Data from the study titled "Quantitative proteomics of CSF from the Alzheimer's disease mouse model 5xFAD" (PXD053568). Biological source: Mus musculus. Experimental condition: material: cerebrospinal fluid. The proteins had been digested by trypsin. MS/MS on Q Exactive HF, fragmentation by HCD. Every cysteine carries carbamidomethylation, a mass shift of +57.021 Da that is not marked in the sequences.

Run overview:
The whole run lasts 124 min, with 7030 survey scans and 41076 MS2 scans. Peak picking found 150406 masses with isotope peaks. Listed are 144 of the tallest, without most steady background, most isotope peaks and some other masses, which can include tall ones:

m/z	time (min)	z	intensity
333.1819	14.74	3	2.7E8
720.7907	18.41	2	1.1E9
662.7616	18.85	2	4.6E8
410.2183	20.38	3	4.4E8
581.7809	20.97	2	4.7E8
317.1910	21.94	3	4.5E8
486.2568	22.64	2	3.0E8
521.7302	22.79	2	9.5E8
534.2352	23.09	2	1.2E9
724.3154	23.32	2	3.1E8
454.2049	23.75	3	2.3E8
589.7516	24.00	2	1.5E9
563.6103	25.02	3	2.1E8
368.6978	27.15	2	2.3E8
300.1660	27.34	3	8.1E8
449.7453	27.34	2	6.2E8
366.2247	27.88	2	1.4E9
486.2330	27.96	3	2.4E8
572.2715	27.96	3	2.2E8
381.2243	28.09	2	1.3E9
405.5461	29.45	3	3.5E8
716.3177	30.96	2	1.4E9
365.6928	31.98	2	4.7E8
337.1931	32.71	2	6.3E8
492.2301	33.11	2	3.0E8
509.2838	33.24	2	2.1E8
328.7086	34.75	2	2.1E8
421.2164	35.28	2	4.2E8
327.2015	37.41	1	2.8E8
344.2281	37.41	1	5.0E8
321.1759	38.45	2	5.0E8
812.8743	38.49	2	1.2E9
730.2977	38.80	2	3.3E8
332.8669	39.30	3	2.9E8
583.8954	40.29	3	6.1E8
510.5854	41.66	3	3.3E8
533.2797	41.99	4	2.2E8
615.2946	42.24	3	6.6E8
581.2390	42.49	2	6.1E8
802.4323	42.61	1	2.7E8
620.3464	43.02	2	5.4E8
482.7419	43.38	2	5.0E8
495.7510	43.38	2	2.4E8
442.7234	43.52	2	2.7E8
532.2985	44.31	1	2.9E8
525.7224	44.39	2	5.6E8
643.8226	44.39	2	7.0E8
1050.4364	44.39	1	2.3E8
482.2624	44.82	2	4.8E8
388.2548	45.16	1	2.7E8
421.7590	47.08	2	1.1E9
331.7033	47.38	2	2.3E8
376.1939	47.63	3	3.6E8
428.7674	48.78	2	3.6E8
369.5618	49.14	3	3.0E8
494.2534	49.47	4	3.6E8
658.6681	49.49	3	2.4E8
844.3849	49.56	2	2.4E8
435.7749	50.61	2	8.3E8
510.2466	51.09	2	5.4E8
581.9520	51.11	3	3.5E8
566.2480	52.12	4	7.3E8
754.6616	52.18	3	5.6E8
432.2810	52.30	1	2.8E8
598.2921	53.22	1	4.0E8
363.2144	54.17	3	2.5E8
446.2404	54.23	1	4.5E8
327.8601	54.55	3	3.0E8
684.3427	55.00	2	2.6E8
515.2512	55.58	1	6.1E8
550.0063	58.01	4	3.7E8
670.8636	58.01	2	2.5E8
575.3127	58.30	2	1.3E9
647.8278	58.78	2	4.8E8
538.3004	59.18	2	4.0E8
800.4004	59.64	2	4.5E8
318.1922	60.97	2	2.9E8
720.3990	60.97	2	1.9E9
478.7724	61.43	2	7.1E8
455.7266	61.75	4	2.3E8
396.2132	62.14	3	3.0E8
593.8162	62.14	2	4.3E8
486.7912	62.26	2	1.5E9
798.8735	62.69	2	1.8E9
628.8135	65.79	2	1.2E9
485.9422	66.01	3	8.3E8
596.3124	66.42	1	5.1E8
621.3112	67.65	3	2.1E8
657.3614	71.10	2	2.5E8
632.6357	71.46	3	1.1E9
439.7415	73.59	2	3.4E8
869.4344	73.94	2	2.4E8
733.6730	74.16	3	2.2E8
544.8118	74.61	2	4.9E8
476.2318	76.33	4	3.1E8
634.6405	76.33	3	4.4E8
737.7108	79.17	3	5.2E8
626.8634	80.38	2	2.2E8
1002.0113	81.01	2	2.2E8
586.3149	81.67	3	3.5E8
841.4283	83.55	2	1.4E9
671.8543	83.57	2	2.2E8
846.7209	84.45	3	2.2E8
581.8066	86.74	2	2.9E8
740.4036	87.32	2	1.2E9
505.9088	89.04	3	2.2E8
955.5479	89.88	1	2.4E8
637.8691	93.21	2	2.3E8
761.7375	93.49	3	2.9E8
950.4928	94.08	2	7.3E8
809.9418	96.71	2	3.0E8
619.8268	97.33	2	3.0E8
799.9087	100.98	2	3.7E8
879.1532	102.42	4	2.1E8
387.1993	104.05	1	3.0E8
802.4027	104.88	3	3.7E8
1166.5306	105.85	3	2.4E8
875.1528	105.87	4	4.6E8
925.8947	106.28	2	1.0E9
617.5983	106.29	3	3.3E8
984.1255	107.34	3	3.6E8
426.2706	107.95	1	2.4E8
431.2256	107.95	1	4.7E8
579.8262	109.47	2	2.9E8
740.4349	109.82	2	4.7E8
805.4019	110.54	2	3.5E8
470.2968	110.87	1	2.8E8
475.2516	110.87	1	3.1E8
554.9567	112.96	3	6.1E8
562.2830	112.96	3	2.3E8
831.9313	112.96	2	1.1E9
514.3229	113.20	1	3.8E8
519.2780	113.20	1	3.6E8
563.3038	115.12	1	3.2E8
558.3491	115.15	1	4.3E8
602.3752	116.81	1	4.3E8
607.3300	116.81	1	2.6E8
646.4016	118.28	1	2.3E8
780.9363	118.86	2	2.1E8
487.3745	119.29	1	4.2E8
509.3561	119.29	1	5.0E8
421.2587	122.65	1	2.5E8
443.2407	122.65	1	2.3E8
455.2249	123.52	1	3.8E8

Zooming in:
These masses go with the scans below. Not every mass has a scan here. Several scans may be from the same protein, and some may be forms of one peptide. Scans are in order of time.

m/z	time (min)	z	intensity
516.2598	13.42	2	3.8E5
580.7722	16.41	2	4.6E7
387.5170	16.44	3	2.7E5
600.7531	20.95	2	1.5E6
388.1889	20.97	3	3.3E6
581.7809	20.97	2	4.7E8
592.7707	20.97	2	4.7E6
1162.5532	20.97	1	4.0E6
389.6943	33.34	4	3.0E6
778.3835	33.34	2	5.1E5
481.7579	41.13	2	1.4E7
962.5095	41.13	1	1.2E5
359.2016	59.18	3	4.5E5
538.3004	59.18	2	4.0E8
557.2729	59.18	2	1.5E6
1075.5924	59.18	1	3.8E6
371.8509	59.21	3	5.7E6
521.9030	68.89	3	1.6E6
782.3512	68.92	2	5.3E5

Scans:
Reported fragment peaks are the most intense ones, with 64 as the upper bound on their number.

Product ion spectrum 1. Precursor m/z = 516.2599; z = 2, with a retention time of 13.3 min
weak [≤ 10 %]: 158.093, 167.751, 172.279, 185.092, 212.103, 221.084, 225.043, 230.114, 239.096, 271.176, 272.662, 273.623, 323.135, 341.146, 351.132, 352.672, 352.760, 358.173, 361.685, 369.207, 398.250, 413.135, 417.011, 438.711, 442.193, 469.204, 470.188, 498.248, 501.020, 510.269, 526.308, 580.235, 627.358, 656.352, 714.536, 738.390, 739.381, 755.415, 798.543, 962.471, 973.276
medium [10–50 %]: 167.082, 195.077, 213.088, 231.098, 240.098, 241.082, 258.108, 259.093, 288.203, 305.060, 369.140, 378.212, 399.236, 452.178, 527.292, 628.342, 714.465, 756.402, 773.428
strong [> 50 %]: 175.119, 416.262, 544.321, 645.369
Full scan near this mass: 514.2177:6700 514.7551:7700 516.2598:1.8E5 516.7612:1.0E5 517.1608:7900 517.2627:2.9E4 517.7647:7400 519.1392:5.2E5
Assigned peaks: 175.119 is y1 | 288.203 is y2 | 416.262 is y3 | 544.321 is y4 | 272.662 is y4²⁺ | 645.369 is y5 | 773.428 is y6 | 259.093 is b2 | 158.093 is y1-NH3 | 271.176 is y2-NH3 | 398.250 is y3-H2O | 399.236 is y3-NH3 | 526.308 is y4-H2O | 527.292 is y4-NH3 | 627.358 is y5-H2O | 628.342 is y5-NH3 | 755.415 is y6-H2O | 756.402 is y6-NH3 | 378.212 is y6-H2O²⁺ | 241.082 is b2-H2O | 369.140 is b3-H2O | 470.188 is b4-H2O | 231.098 is a2 | 212.103 is int(QT-H2O) | 230.114 is int(QT) | 240.098 is int(EQ-H2O) | 258.108 is int(EQ) | 358.173 is int(QTQ)
ID: EEQTQQIR
Posterior probability: 99%
From: Apolipoprotein E (Apoe, P08226)

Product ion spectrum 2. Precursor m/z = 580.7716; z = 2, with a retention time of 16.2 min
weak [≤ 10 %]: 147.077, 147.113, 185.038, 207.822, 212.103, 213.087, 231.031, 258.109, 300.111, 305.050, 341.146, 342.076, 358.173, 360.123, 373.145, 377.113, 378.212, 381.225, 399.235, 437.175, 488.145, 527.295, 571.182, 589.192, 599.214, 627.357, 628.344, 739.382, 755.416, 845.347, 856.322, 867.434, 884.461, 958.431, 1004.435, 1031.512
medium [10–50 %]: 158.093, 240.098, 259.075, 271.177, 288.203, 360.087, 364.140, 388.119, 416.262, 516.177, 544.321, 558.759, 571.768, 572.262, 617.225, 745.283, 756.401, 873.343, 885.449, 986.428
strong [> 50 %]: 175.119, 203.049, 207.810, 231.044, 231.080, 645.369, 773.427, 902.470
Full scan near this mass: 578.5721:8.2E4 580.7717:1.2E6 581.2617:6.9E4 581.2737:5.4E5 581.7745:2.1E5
Compared with scan 1, the neutral mass is about 129.02 Da heavier. Shared peaks include that scan's y1, y2, y3, y4, y5 and y6. Moved by the same mass: that scan's b2 to 388.119 (b3 here).
Assigned peaks: 175.119 is y1 | 288.203 is y2 | 416.262 is y3 | 544.321 is y4 | 645.369 is y5 | 773.427 is y6 | 902.470 is y7 | 259.075 is b2 | 388.119 is b3 | 516.177 is b4 | 617.225 is b5 | 745.283 is b6 | 873.343 is b7 | 986.428 is b8 | 158.093 is y1-NH3 | 271.177 is y2-NH3 | 399.235 is y3-NH3 | 527.295 is y4-NH3 | 627.357 is y5-H2O | 628.344 is y5-NH3 | 755.416 is y6-H2O | 756.401 is y6-NH3 | 378.212 is y6-H2O²⁺ | 884.461 is y7-H2O | 885.449 is y7-NH3 | 599.214 is b5-H2O | 856.322 is b7-NH3 | 231.080 is a2 | 360.123 is a3 | 845.347 is a7 | 958.431 is a8 | 571.768 is precursor-H2O²⁺ | 572.262 is precursor-NH3²⁺ | 240.098 is int(EQ-H2O) | 258.109 is int(EQ) | 358.173 is int(QTQ)
ID: M(ox)E(-h2o)EQTQQIR
Posterior probability: 90%
From: Apolipoprotein E (Apoe, P08226)

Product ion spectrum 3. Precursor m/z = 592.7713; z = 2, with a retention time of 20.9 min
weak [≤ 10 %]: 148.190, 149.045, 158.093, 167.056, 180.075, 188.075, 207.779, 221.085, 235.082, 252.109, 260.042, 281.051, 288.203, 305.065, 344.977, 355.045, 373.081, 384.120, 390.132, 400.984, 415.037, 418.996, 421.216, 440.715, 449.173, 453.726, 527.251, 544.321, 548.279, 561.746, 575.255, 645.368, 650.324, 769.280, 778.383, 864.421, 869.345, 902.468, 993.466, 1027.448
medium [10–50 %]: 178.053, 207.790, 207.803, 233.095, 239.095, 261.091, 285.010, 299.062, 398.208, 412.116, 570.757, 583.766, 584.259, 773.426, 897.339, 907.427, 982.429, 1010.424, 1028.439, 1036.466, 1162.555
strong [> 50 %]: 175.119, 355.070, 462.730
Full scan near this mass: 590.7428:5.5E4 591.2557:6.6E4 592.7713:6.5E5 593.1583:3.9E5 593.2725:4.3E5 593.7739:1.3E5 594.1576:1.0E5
Relative to scan 1, this peptide measures about 153.02 Da heavier. The peaks in common include that scan's y1, y2, y4, y5 and y6. Moved by the same mass: scan 1's b2 to 412.116 (b3 here).
Assigned peaks: 175.119 is y1 | 288.203 is y2 | 544.321 is y4 | 645.368 is y5 | 773.426 is y6 | 902.468 is y7 | 527.251 is y8²⁺ | 412.116 is b3 | 769.280 is b6 | 897.339 is b7 | 1010.424 is b8 | 158.093 is y1-NH3 | 1036.466 is y8-NH3 | 384.120 is a3 | 869.345 is a7 | 982.429 is a8 | 583.766 is precursor-H2O²⁺ | 584.259 is precursor-NH3²⁺
ID: MEEQTQQIR + a sodium ion in place of a proton (+21.982 Da) (site open)
Posterior probability: 90%
From: Apolipoprotein E (Apoe, P08226)

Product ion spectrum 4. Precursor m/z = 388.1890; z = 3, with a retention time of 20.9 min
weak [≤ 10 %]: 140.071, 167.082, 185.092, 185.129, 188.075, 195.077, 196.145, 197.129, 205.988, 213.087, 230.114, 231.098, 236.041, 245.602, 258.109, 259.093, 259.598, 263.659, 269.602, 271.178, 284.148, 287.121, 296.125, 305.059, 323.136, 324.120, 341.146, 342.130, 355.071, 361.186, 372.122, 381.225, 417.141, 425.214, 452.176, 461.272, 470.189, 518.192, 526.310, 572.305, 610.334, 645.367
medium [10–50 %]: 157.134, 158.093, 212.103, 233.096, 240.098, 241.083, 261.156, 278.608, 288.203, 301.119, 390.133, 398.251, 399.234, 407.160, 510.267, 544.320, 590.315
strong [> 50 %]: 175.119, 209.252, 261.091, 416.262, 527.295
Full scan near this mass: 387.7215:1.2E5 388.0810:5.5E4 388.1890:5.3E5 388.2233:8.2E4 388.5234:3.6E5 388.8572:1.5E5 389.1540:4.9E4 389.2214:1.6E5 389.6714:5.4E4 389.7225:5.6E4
Relative to scan 3, the neutral mass is about 21.98 Da lighter. Shared peaks include that scan's y1, y2, y4 and y5. Shifted by that mass: that scan's b3 to 390.133.
Assigned peaks: 175.119 is y1 | 288.203 is y2 | 416.262 is y3 | 544.320 is y4 | 645.367 is y5 | 261.091 is b2 | 390.133 is b3 | 518.192 is b4 | 158.093 is y1-NH3 | 271.178 is y2-NH3 | 398.251 is y3-H2O | 399.234 is y3-NH3 | 526.310 is y4-H2O | 527.295 is y4-NH3 | 372.122 is b3-H2O | 233.096 is a2 | 212.103 is int(QT-H2O) | 230.114 is int(QT) | 231.098 is int(EE-CO) | 240.098 is int(EQ-H2O) | 241.083 is int(EE-H2O) | 258.109 is int(EQ) | 259.093 is int(EE)
ID: MEEQTQQIR
Posterior probability: 99%
From: Apolipoprotein E (Apoe, P08226)

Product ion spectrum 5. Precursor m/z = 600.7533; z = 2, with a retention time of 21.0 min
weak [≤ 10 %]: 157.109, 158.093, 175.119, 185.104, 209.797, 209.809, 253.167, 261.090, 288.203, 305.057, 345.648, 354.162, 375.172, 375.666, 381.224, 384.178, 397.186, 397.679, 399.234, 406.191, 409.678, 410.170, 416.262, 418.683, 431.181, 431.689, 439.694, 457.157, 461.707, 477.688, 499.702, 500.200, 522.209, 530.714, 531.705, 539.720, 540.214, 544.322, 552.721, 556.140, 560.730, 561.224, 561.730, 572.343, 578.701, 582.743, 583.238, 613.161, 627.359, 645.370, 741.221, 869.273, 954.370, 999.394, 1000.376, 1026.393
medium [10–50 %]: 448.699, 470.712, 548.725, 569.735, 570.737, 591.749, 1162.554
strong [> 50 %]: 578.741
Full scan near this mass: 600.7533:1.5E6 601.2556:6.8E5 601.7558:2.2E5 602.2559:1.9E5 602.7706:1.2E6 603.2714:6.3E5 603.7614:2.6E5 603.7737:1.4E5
Assigned peaks: 175.119 is y1 | 288.203 is y2 | 416.262 is y3 | 544.322 is y4 | 645.370 is y5 | 470.712 is y7²⁺ | 261.090 is b2 | 556.140 is b4 | 1026.393 is b8 | 157.109 is y1-H2O | 158.093 is y1-NH3 | 399.234 is y3-NH3 | 627.359 is y5-H2O | 461.707 is y7-H2O²⁺ | 591.749 is precursor-H2O²⁺
ID: MEEQTQQIR plus a calcium ion in place of two protons (+37.947 Da), site not determined
Posterior probability: 40%
From: Apolipoprotein E (Apoe, P08226), if the peptide is right

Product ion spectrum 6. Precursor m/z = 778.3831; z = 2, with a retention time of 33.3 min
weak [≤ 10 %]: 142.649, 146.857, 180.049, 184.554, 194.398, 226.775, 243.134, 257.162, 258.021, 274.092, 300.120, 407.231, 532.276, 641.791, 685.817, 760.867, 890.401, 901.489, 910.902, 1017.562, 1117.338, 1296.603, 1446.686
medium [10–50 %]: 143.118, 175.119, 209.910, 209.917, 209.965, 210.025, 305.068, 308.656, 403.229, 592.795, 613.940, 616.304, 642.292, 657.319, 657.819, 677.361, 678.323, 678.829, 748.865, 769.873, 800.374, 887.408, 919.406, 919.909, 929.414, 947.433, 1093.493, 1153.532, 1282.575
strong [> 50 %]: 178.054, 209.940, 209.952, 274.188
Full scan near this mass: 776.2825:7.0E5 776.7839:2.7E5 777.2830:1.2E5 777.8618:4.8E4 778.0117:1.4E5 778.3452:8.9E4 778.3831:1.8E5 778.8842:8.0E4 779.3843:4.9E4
Assigned peaks: 175.119 is y1 | 274.188 is y2 | 403.229 is y3 | 532.276 is y4 | 800.374 is y6 | 929.414 is y7 | 592.795 is y9²⁺ | 657.319 is y10²⁺ | 243.134 is b2 | 1153.532 is b9 | 1282.575 is b10 | 641.791 is b10²⁺ | 257.162 is y2-NH3 | 1296.603 is y10-NH3 | 769.873 is precursor-NH3²⁺ | 642.292 is b10²⁺ 13C | 657.819 is y10²⁺ 13C
ID: LEEVREHMEEVR
Posterior probability: 99%
From: Apolipoprotein E (Apoe, P08226)

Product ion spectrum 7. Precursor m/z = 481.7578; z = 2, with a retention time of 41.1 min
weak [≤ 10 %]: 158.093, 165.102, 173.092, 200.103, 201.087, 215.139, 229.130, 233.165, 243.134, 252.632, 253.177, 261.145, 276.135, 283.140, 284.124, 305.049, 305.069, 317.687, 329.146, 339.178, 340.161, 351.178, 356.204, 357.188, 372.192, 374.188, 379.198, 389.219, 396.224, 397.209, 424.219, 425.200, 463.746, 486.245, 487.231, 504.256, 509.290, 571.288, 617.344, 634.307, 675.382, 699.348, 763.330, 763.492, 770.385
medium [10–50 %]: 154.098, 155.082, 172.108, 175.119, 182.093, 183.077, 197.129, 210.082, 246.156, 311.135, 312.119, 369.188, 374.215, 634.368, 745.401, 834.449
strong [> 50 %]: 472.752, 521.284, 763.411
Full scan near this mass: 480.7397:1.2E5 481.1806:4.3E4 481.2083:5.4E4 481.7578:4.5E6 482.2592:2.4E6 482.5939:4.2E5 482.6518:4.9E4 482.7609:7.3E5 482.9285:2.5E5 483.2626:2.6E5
Assigned peaks: 175.119 is y1 | 246.156 is y2 | 374.215 is y3 | 521.284 is y4 | 261.145 is y4²⁺ | 634.368 is y5 | 317.687 is y5²⁺ | 763.411 is y6 | 834.449 is y7 | 200.103 is b2 | 329.146 is b3 | 158.093 is y1-NH3 | 229.130 is y2-NH3 | 356.204 is y3-H2O | 357.188 is y3-NH3 | 504.256 is y4-NH3 | 252.632 is y4-NH3²⁺ | 617.344 is y5-NH3 | 745.401 is y6-H2O | 182.093 is b2-H2O | 183.077 is b2-NH3 | 311.135 is b3-H2O | 312.119 is b3-NH3 | 424.219 is b4-H2O | 425.200 is b4-NH3 | 571.288 is b5-H2O | 699.348 is b6-H2O | 770.385 is b7-H2O | 172.108 is a2 | 472.752 is precursor-H2O²⁺ | 173.092 is int(AE-CO) | 201.087 is int(AE) | 215.139 is int(EI-CO) | 243.134 is int(EI) | 276.135 is int(FQ) | 389.219 is int(IFQ)
ID: QAEIFQAR
Posterior probability: 99%
From: Apolipoprotein E (Apoe, P08226)

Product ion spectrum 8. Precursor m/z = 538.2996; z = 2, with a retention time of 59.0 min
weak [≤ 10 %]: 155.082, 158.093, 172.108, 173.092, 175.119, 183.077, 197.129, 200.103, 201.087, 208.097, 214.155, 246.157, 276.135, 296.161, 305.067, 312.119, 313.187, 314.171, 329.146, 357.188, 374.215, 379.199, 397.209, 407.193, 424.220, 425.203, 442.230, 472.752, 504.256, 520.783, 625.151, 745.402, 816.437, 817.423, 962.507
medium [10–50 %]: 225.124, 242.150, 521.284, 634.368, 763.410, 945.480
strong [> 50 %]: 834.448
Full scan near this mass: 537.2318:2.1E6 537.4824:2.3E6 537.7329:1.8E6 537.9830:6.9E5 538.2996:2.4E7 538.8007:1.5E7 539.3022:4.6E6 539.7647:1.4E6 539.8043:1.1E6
Relative to scan 7, this peptide measures about 113.08 Da heavier. Shared peaks include that scan's y1, y2, y3, y4, y5, y6 and y7. Moved by the same mass: scan 7's b2 to 313.187 (b3 here), b3 to 442.230 (b4 here).
Assigned peaks: 175.119 is y1 | 246.157 is y2 | 374.215 is y3 | 521.284 is y4 | 634.368 is y5 | 763.410 is y6 | 834.448 is y7 | 962.507 is y8 | 242.150 is b2 | 313.187 is b3 | 442.230 is b4 | 158.093 is y1-NH3 | 357.188 is y3-NH3 | 504.256 is y4-NH3 | 745.402 is y6-H2O | 816.437 is y7-H2O | 817.423 is y7-NH3 | 945.480 is y8-NH3 | 472.752 is y8-H2O²⁺ | 225.124 is b2-NH3 | 296.161 is b3-NH3 | 424.220 is b4-H2O | 425.203 is b4-NH3 | 214.155 is a2 | 172.108 is int(QA-CO) | 173.092 is int(AE-CO) | 183.077 is int(AE-H2O) | 200.103 is int(QA) | 201.087 is int(AE) | 276.135 is int(FQ) | 314.171 is int(AEI) | 329.146 is int(QAE)
ID: LQAEIFQAR
Posterior probability: 99%
From: Apolipoprotein E (Apoe, P08226)

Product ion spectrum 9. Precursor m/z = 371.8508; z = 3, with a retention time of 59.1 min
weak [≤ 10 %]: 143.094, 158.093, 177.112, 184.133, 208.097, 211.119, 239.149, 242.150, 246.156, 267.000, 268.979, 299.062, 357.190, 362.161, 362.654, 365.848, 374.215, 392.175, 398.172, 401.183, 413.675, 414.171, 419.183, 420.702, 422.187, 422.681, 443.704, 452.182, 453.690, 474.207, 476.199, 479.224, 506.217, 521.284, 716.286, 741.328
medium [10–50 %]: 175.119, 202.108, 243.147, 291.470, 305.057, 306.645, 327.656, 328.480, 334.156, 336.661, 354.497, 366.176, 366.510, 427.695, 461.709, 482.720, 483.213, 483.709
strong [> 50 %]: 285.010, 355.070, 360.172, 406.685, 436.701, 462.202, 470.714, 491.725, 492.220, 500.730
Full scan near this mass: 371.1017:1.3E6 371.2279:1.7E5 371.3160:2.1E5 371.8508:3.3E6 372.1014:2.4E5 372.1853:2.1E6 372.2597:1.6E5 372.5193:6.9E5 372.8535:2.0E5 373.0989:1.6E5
Relative to scan 8, this peptide measures about 37.95 Da heavier. Recurring here: scan 8's b2, y1, y2, y3 and y4.
Assigned peaks: 175.119 is y1 | 246.156 is y2 | 374.215 is y3 | 521.284 is y4 | 401.183 is y6²⁺ | 436.701 is y7²⁺ | 291.470 is y7³⁺ | 500.730 is y8²⁺ | 334.156 is y8³⁺ | 242.150 is b2 | 158.093 is y1-NH3 | 357.190 is y3-NH3 | 392.175 is y6-H2O²⁺ | 427.695 is y7-H2O²⁺ | 491.725 is y8-H2O²⁺ | 492.220 is y8-NH3²⁺ | 365.848 is precursor-H2O³⁺ | 366.176 is precursor-NH3³⁺ | 366.510 is precursor-NH3³⁺ 13C
ID: LQAEIFQAR plus a calcium ion in place of two protons (+37.947 Da), site not determined
Posterior probability: 90%
From: Apolipoprotein E (Apoe, P08226)

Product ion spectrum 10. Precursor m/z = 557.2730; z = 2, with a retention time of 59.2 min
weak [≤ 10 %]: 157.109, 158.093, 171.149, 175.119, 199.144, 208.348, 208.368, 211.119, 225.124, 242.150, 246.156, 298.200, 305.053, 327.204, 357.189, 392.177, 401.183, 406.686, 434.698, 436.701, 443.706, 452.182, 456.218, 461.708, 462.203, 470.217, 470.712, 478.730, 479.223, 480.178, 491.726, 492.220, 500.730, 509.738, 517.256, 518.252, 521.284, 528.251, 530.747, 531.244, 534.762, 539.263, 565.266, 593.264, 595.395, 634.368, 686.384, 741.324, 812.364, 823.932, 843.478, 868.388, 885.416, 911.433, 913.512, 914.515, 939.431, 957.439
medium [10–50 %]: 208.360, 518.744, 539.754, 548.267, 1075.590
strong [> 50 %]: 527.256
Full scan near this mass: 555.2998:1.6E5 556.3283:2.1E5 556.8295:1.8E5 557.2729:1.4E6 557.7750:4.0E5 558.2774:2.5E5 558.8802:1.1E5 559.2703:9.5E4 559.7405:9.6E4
Same neutral mass as scan 9, at another charge and at about the same time. Shared peaks include that scan's b2, y1, y2, y4, y6²⁺, y7²⁺ and y8²⁺.
Assigned peaks: 175.119 is y1 | 246.156 is y2 | 521.284 is y4 | 634.368 is y5 | 401.183 is y6²⁺ | 436.701 is y7²⁺ | 500.730 is y8²⁺ | 242.150 is b2 | 480.178 is b4 | 593.264 is b5 | 868.388 is b7 | 939.431 is b8 | 157.109 is y1-H2O | 158.093 is y1-NH3 | 357.189 is y3-NH3 | 392.177 is y6-H2O²⁺ | 491.726 is y8-H2O²⁺ | 492.220 is y8-NH3²⁺ | 225.124 is b2-NH3 | 452.182 is a4 | 565.266 is a5 | 911.433 is a8 | 548.267 is precursor-H2O²⁺
ID: LQAEIFQAR + a calcium ion in place of two protons (+37.947 Da) (site open)
Posterior probability: 90%
From: Apolipoprotein E (Apoe, P08226)

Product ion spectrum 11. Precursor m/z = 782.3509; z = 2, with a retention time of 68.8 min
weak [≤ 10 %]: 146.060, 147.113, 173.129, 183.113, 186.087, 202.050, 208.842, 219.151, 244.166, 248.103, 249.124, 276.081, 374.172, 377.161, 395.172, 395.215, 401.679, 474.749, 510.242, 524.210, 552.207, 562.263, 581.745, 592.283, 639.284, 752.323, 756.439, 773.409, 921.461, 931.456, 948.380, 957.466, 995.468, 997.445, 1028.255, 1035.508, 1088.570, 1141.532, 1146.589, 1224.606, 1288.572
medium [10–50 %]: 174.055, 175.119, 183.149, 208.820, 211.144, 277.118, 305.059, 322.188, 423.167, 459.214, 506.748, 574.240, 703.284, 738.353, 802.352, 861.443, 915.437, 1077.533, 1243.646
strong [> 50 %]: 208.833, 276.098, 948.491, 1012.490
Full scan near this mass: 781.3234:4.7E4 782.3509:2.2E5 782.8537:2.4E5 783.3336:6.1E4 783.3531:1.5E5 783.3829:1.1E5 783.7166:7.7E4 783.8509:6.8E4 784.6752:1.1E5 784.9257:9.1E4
Assigned peaks: 175.119 is y1 | 459.214 is y3 | 574.240 is y4 | 703.284 is y5 | 802.352 is y6 | 401.679 is y6²⁺ | 915.437 is y7 | 1012.490 is y8 | 506.748 is y8²⁺ | 1141.532 is y9 | 276.098 is b2 | 423.167 is b3 | 552.207 is b4 | 395.215 is y3-CH4SO | 510.242 is y4-CH4SO | 639.284 is y5-CH4SO | 738.353 is y6-CH4SO | 948.491 is y8-CH4SO | 995.468 is y8-NH3 | 474.749 is y8-CH4SO²⁺ | 1077.533 is y9-CH4SO | 562.263 is y9-H2O²⁺ | 1224.606 is y10-CH4SO | 248.103 is a2 | 395.172 is a3 | 183.149 is int(PI-CO) | 211.144 is int(PI) | 249.124 is int(FE-CO) | 277.118 is int(FE) | 374.172 is int(FEP)
ID: GW(diox)FEPIVEDM(ox)HR
Posterior probability: 85%
From: Apolipoprotein E (Apoe, P08226)

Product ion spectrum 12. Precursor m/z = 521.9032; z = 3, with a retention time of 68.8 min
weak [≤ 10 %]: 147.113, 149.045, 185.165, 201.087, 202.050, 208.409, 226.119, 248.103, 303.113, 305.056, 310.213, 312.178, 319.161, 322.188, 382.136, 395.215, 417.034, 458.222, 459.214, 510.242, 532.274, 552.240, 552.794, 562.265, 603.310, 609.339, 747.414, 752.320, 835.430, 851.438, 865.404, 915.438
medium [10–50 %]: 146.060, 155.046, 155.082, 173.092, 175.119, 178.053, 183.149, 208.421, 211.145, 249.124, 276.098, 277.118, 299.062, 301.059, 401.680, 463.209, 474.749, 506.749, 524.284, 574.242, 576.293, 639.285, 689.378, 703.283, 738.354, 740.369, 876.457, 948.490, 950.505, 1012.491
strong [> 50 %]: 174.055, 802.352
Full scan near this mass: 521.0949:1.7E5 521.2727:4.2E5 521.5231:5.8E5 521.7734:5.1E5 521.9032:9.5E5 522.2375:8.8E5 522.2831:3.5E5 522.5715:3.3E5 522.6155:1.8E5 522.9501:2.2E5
Same neutral mass as scan 11, in a different charge state and at about the same time. The peaks in common include scan 11's y3, y4, y5, y6, y6²⁺, y7, y8 and y8²⁺.
Assigned peaks: 175.119 is y1 | 312.178 is y2 | 459.214 is y3 | 574.242 is y4 | 703.283 is y5 | 802.352 is y6 | 401.680 is y6²⁺ | 915.438 is y7 | 458.222 is y7²⁺ | 1012.491 is y8 | 506.749 is y8²⁺ | 276.098 is b2 | 395.215 is y3-CH4SO | 510.242 is y4-CH4SO | 639.285 is y5-CH4SO | 738.354 is y6-CH4SO | 851.438 is y7-CH4SO | 948.490 is y8-CH4SO | 474.749 is y8-CH4SO²⁺ | 562.265 is y9-H2O²⁺ | 248.103 is a2 | 310.213 is int(PIV)
ID: GW(diox)FEPIVEDM(ox)HR
Posterior probability: 85%
From: Apolipoprotein E (Apoe, P08226)

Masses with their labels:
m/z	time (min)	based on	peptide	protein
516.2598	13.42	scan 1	EEQTQQIR	Apoe
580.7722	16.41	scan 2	M(ox)E(-h2o)EQTQQIR	Apoe
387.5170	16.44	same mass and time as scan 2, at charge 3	M(ox)E(-h2o)EQTQQIR	Apoe
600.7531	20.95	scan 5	MEEQTQQIR plus a calcium ion in place of two protons (+37.947 Da), site not determined (only a guess)	Apoe, if the peptide is right
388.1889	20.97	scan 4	MEEQTQQIR	Apoe
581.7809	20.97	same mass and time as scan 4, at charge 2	MEEQTQQIR	Apoe
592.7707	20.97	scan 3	MEEQTQQIR, carrying a sodium ion in place of a proton (+21.982 Da) at an undetermined site	Apoe
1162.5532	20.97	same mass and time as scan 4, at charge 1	MEEQTQQIR	Apoe
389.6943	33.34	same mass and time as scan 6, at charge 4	LEEVREHMEEVR	Apoe
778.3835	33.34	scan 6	LEEVREHMEEVR	Apoe
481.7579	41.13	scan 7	QAEIFQAR	Apoe
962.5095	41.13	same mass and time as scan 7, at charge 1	QAEIFQAR	Apoe
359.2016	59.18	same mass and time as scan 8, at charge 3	LQAEIFQAR	Apoe
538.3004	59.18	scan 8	LQAEIFQAR	Apoe
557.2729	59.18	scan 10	LQAEIFQAR + a calcium ion in place of two protons (+37.947 Da) (site open)	Apoe
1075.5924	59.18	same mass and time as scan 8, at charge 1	LQAEIFQAR	Apoe
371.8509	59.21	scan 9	LQAEIFQAR, carrying a calcium ion in place of two protons (+37.947 Da) at an undetermined site	Apoe
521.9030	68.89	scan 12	GW(diox)FEPIVEDM(ox)HR	Apoe
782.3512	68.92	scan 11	GW(diox)FEPIVEDM(ox)HR	Apoe

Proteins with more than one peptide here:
- Scans 1, 2, 3, 4, 6, 7, 8, 9, 10, 11 and 12: 6 peptides of Apolipoprotein E (Apoe, P08226). These scans cover residues 239-250, 253-270 and 273-284 of its 311 residues. Scan 5 may belong here too.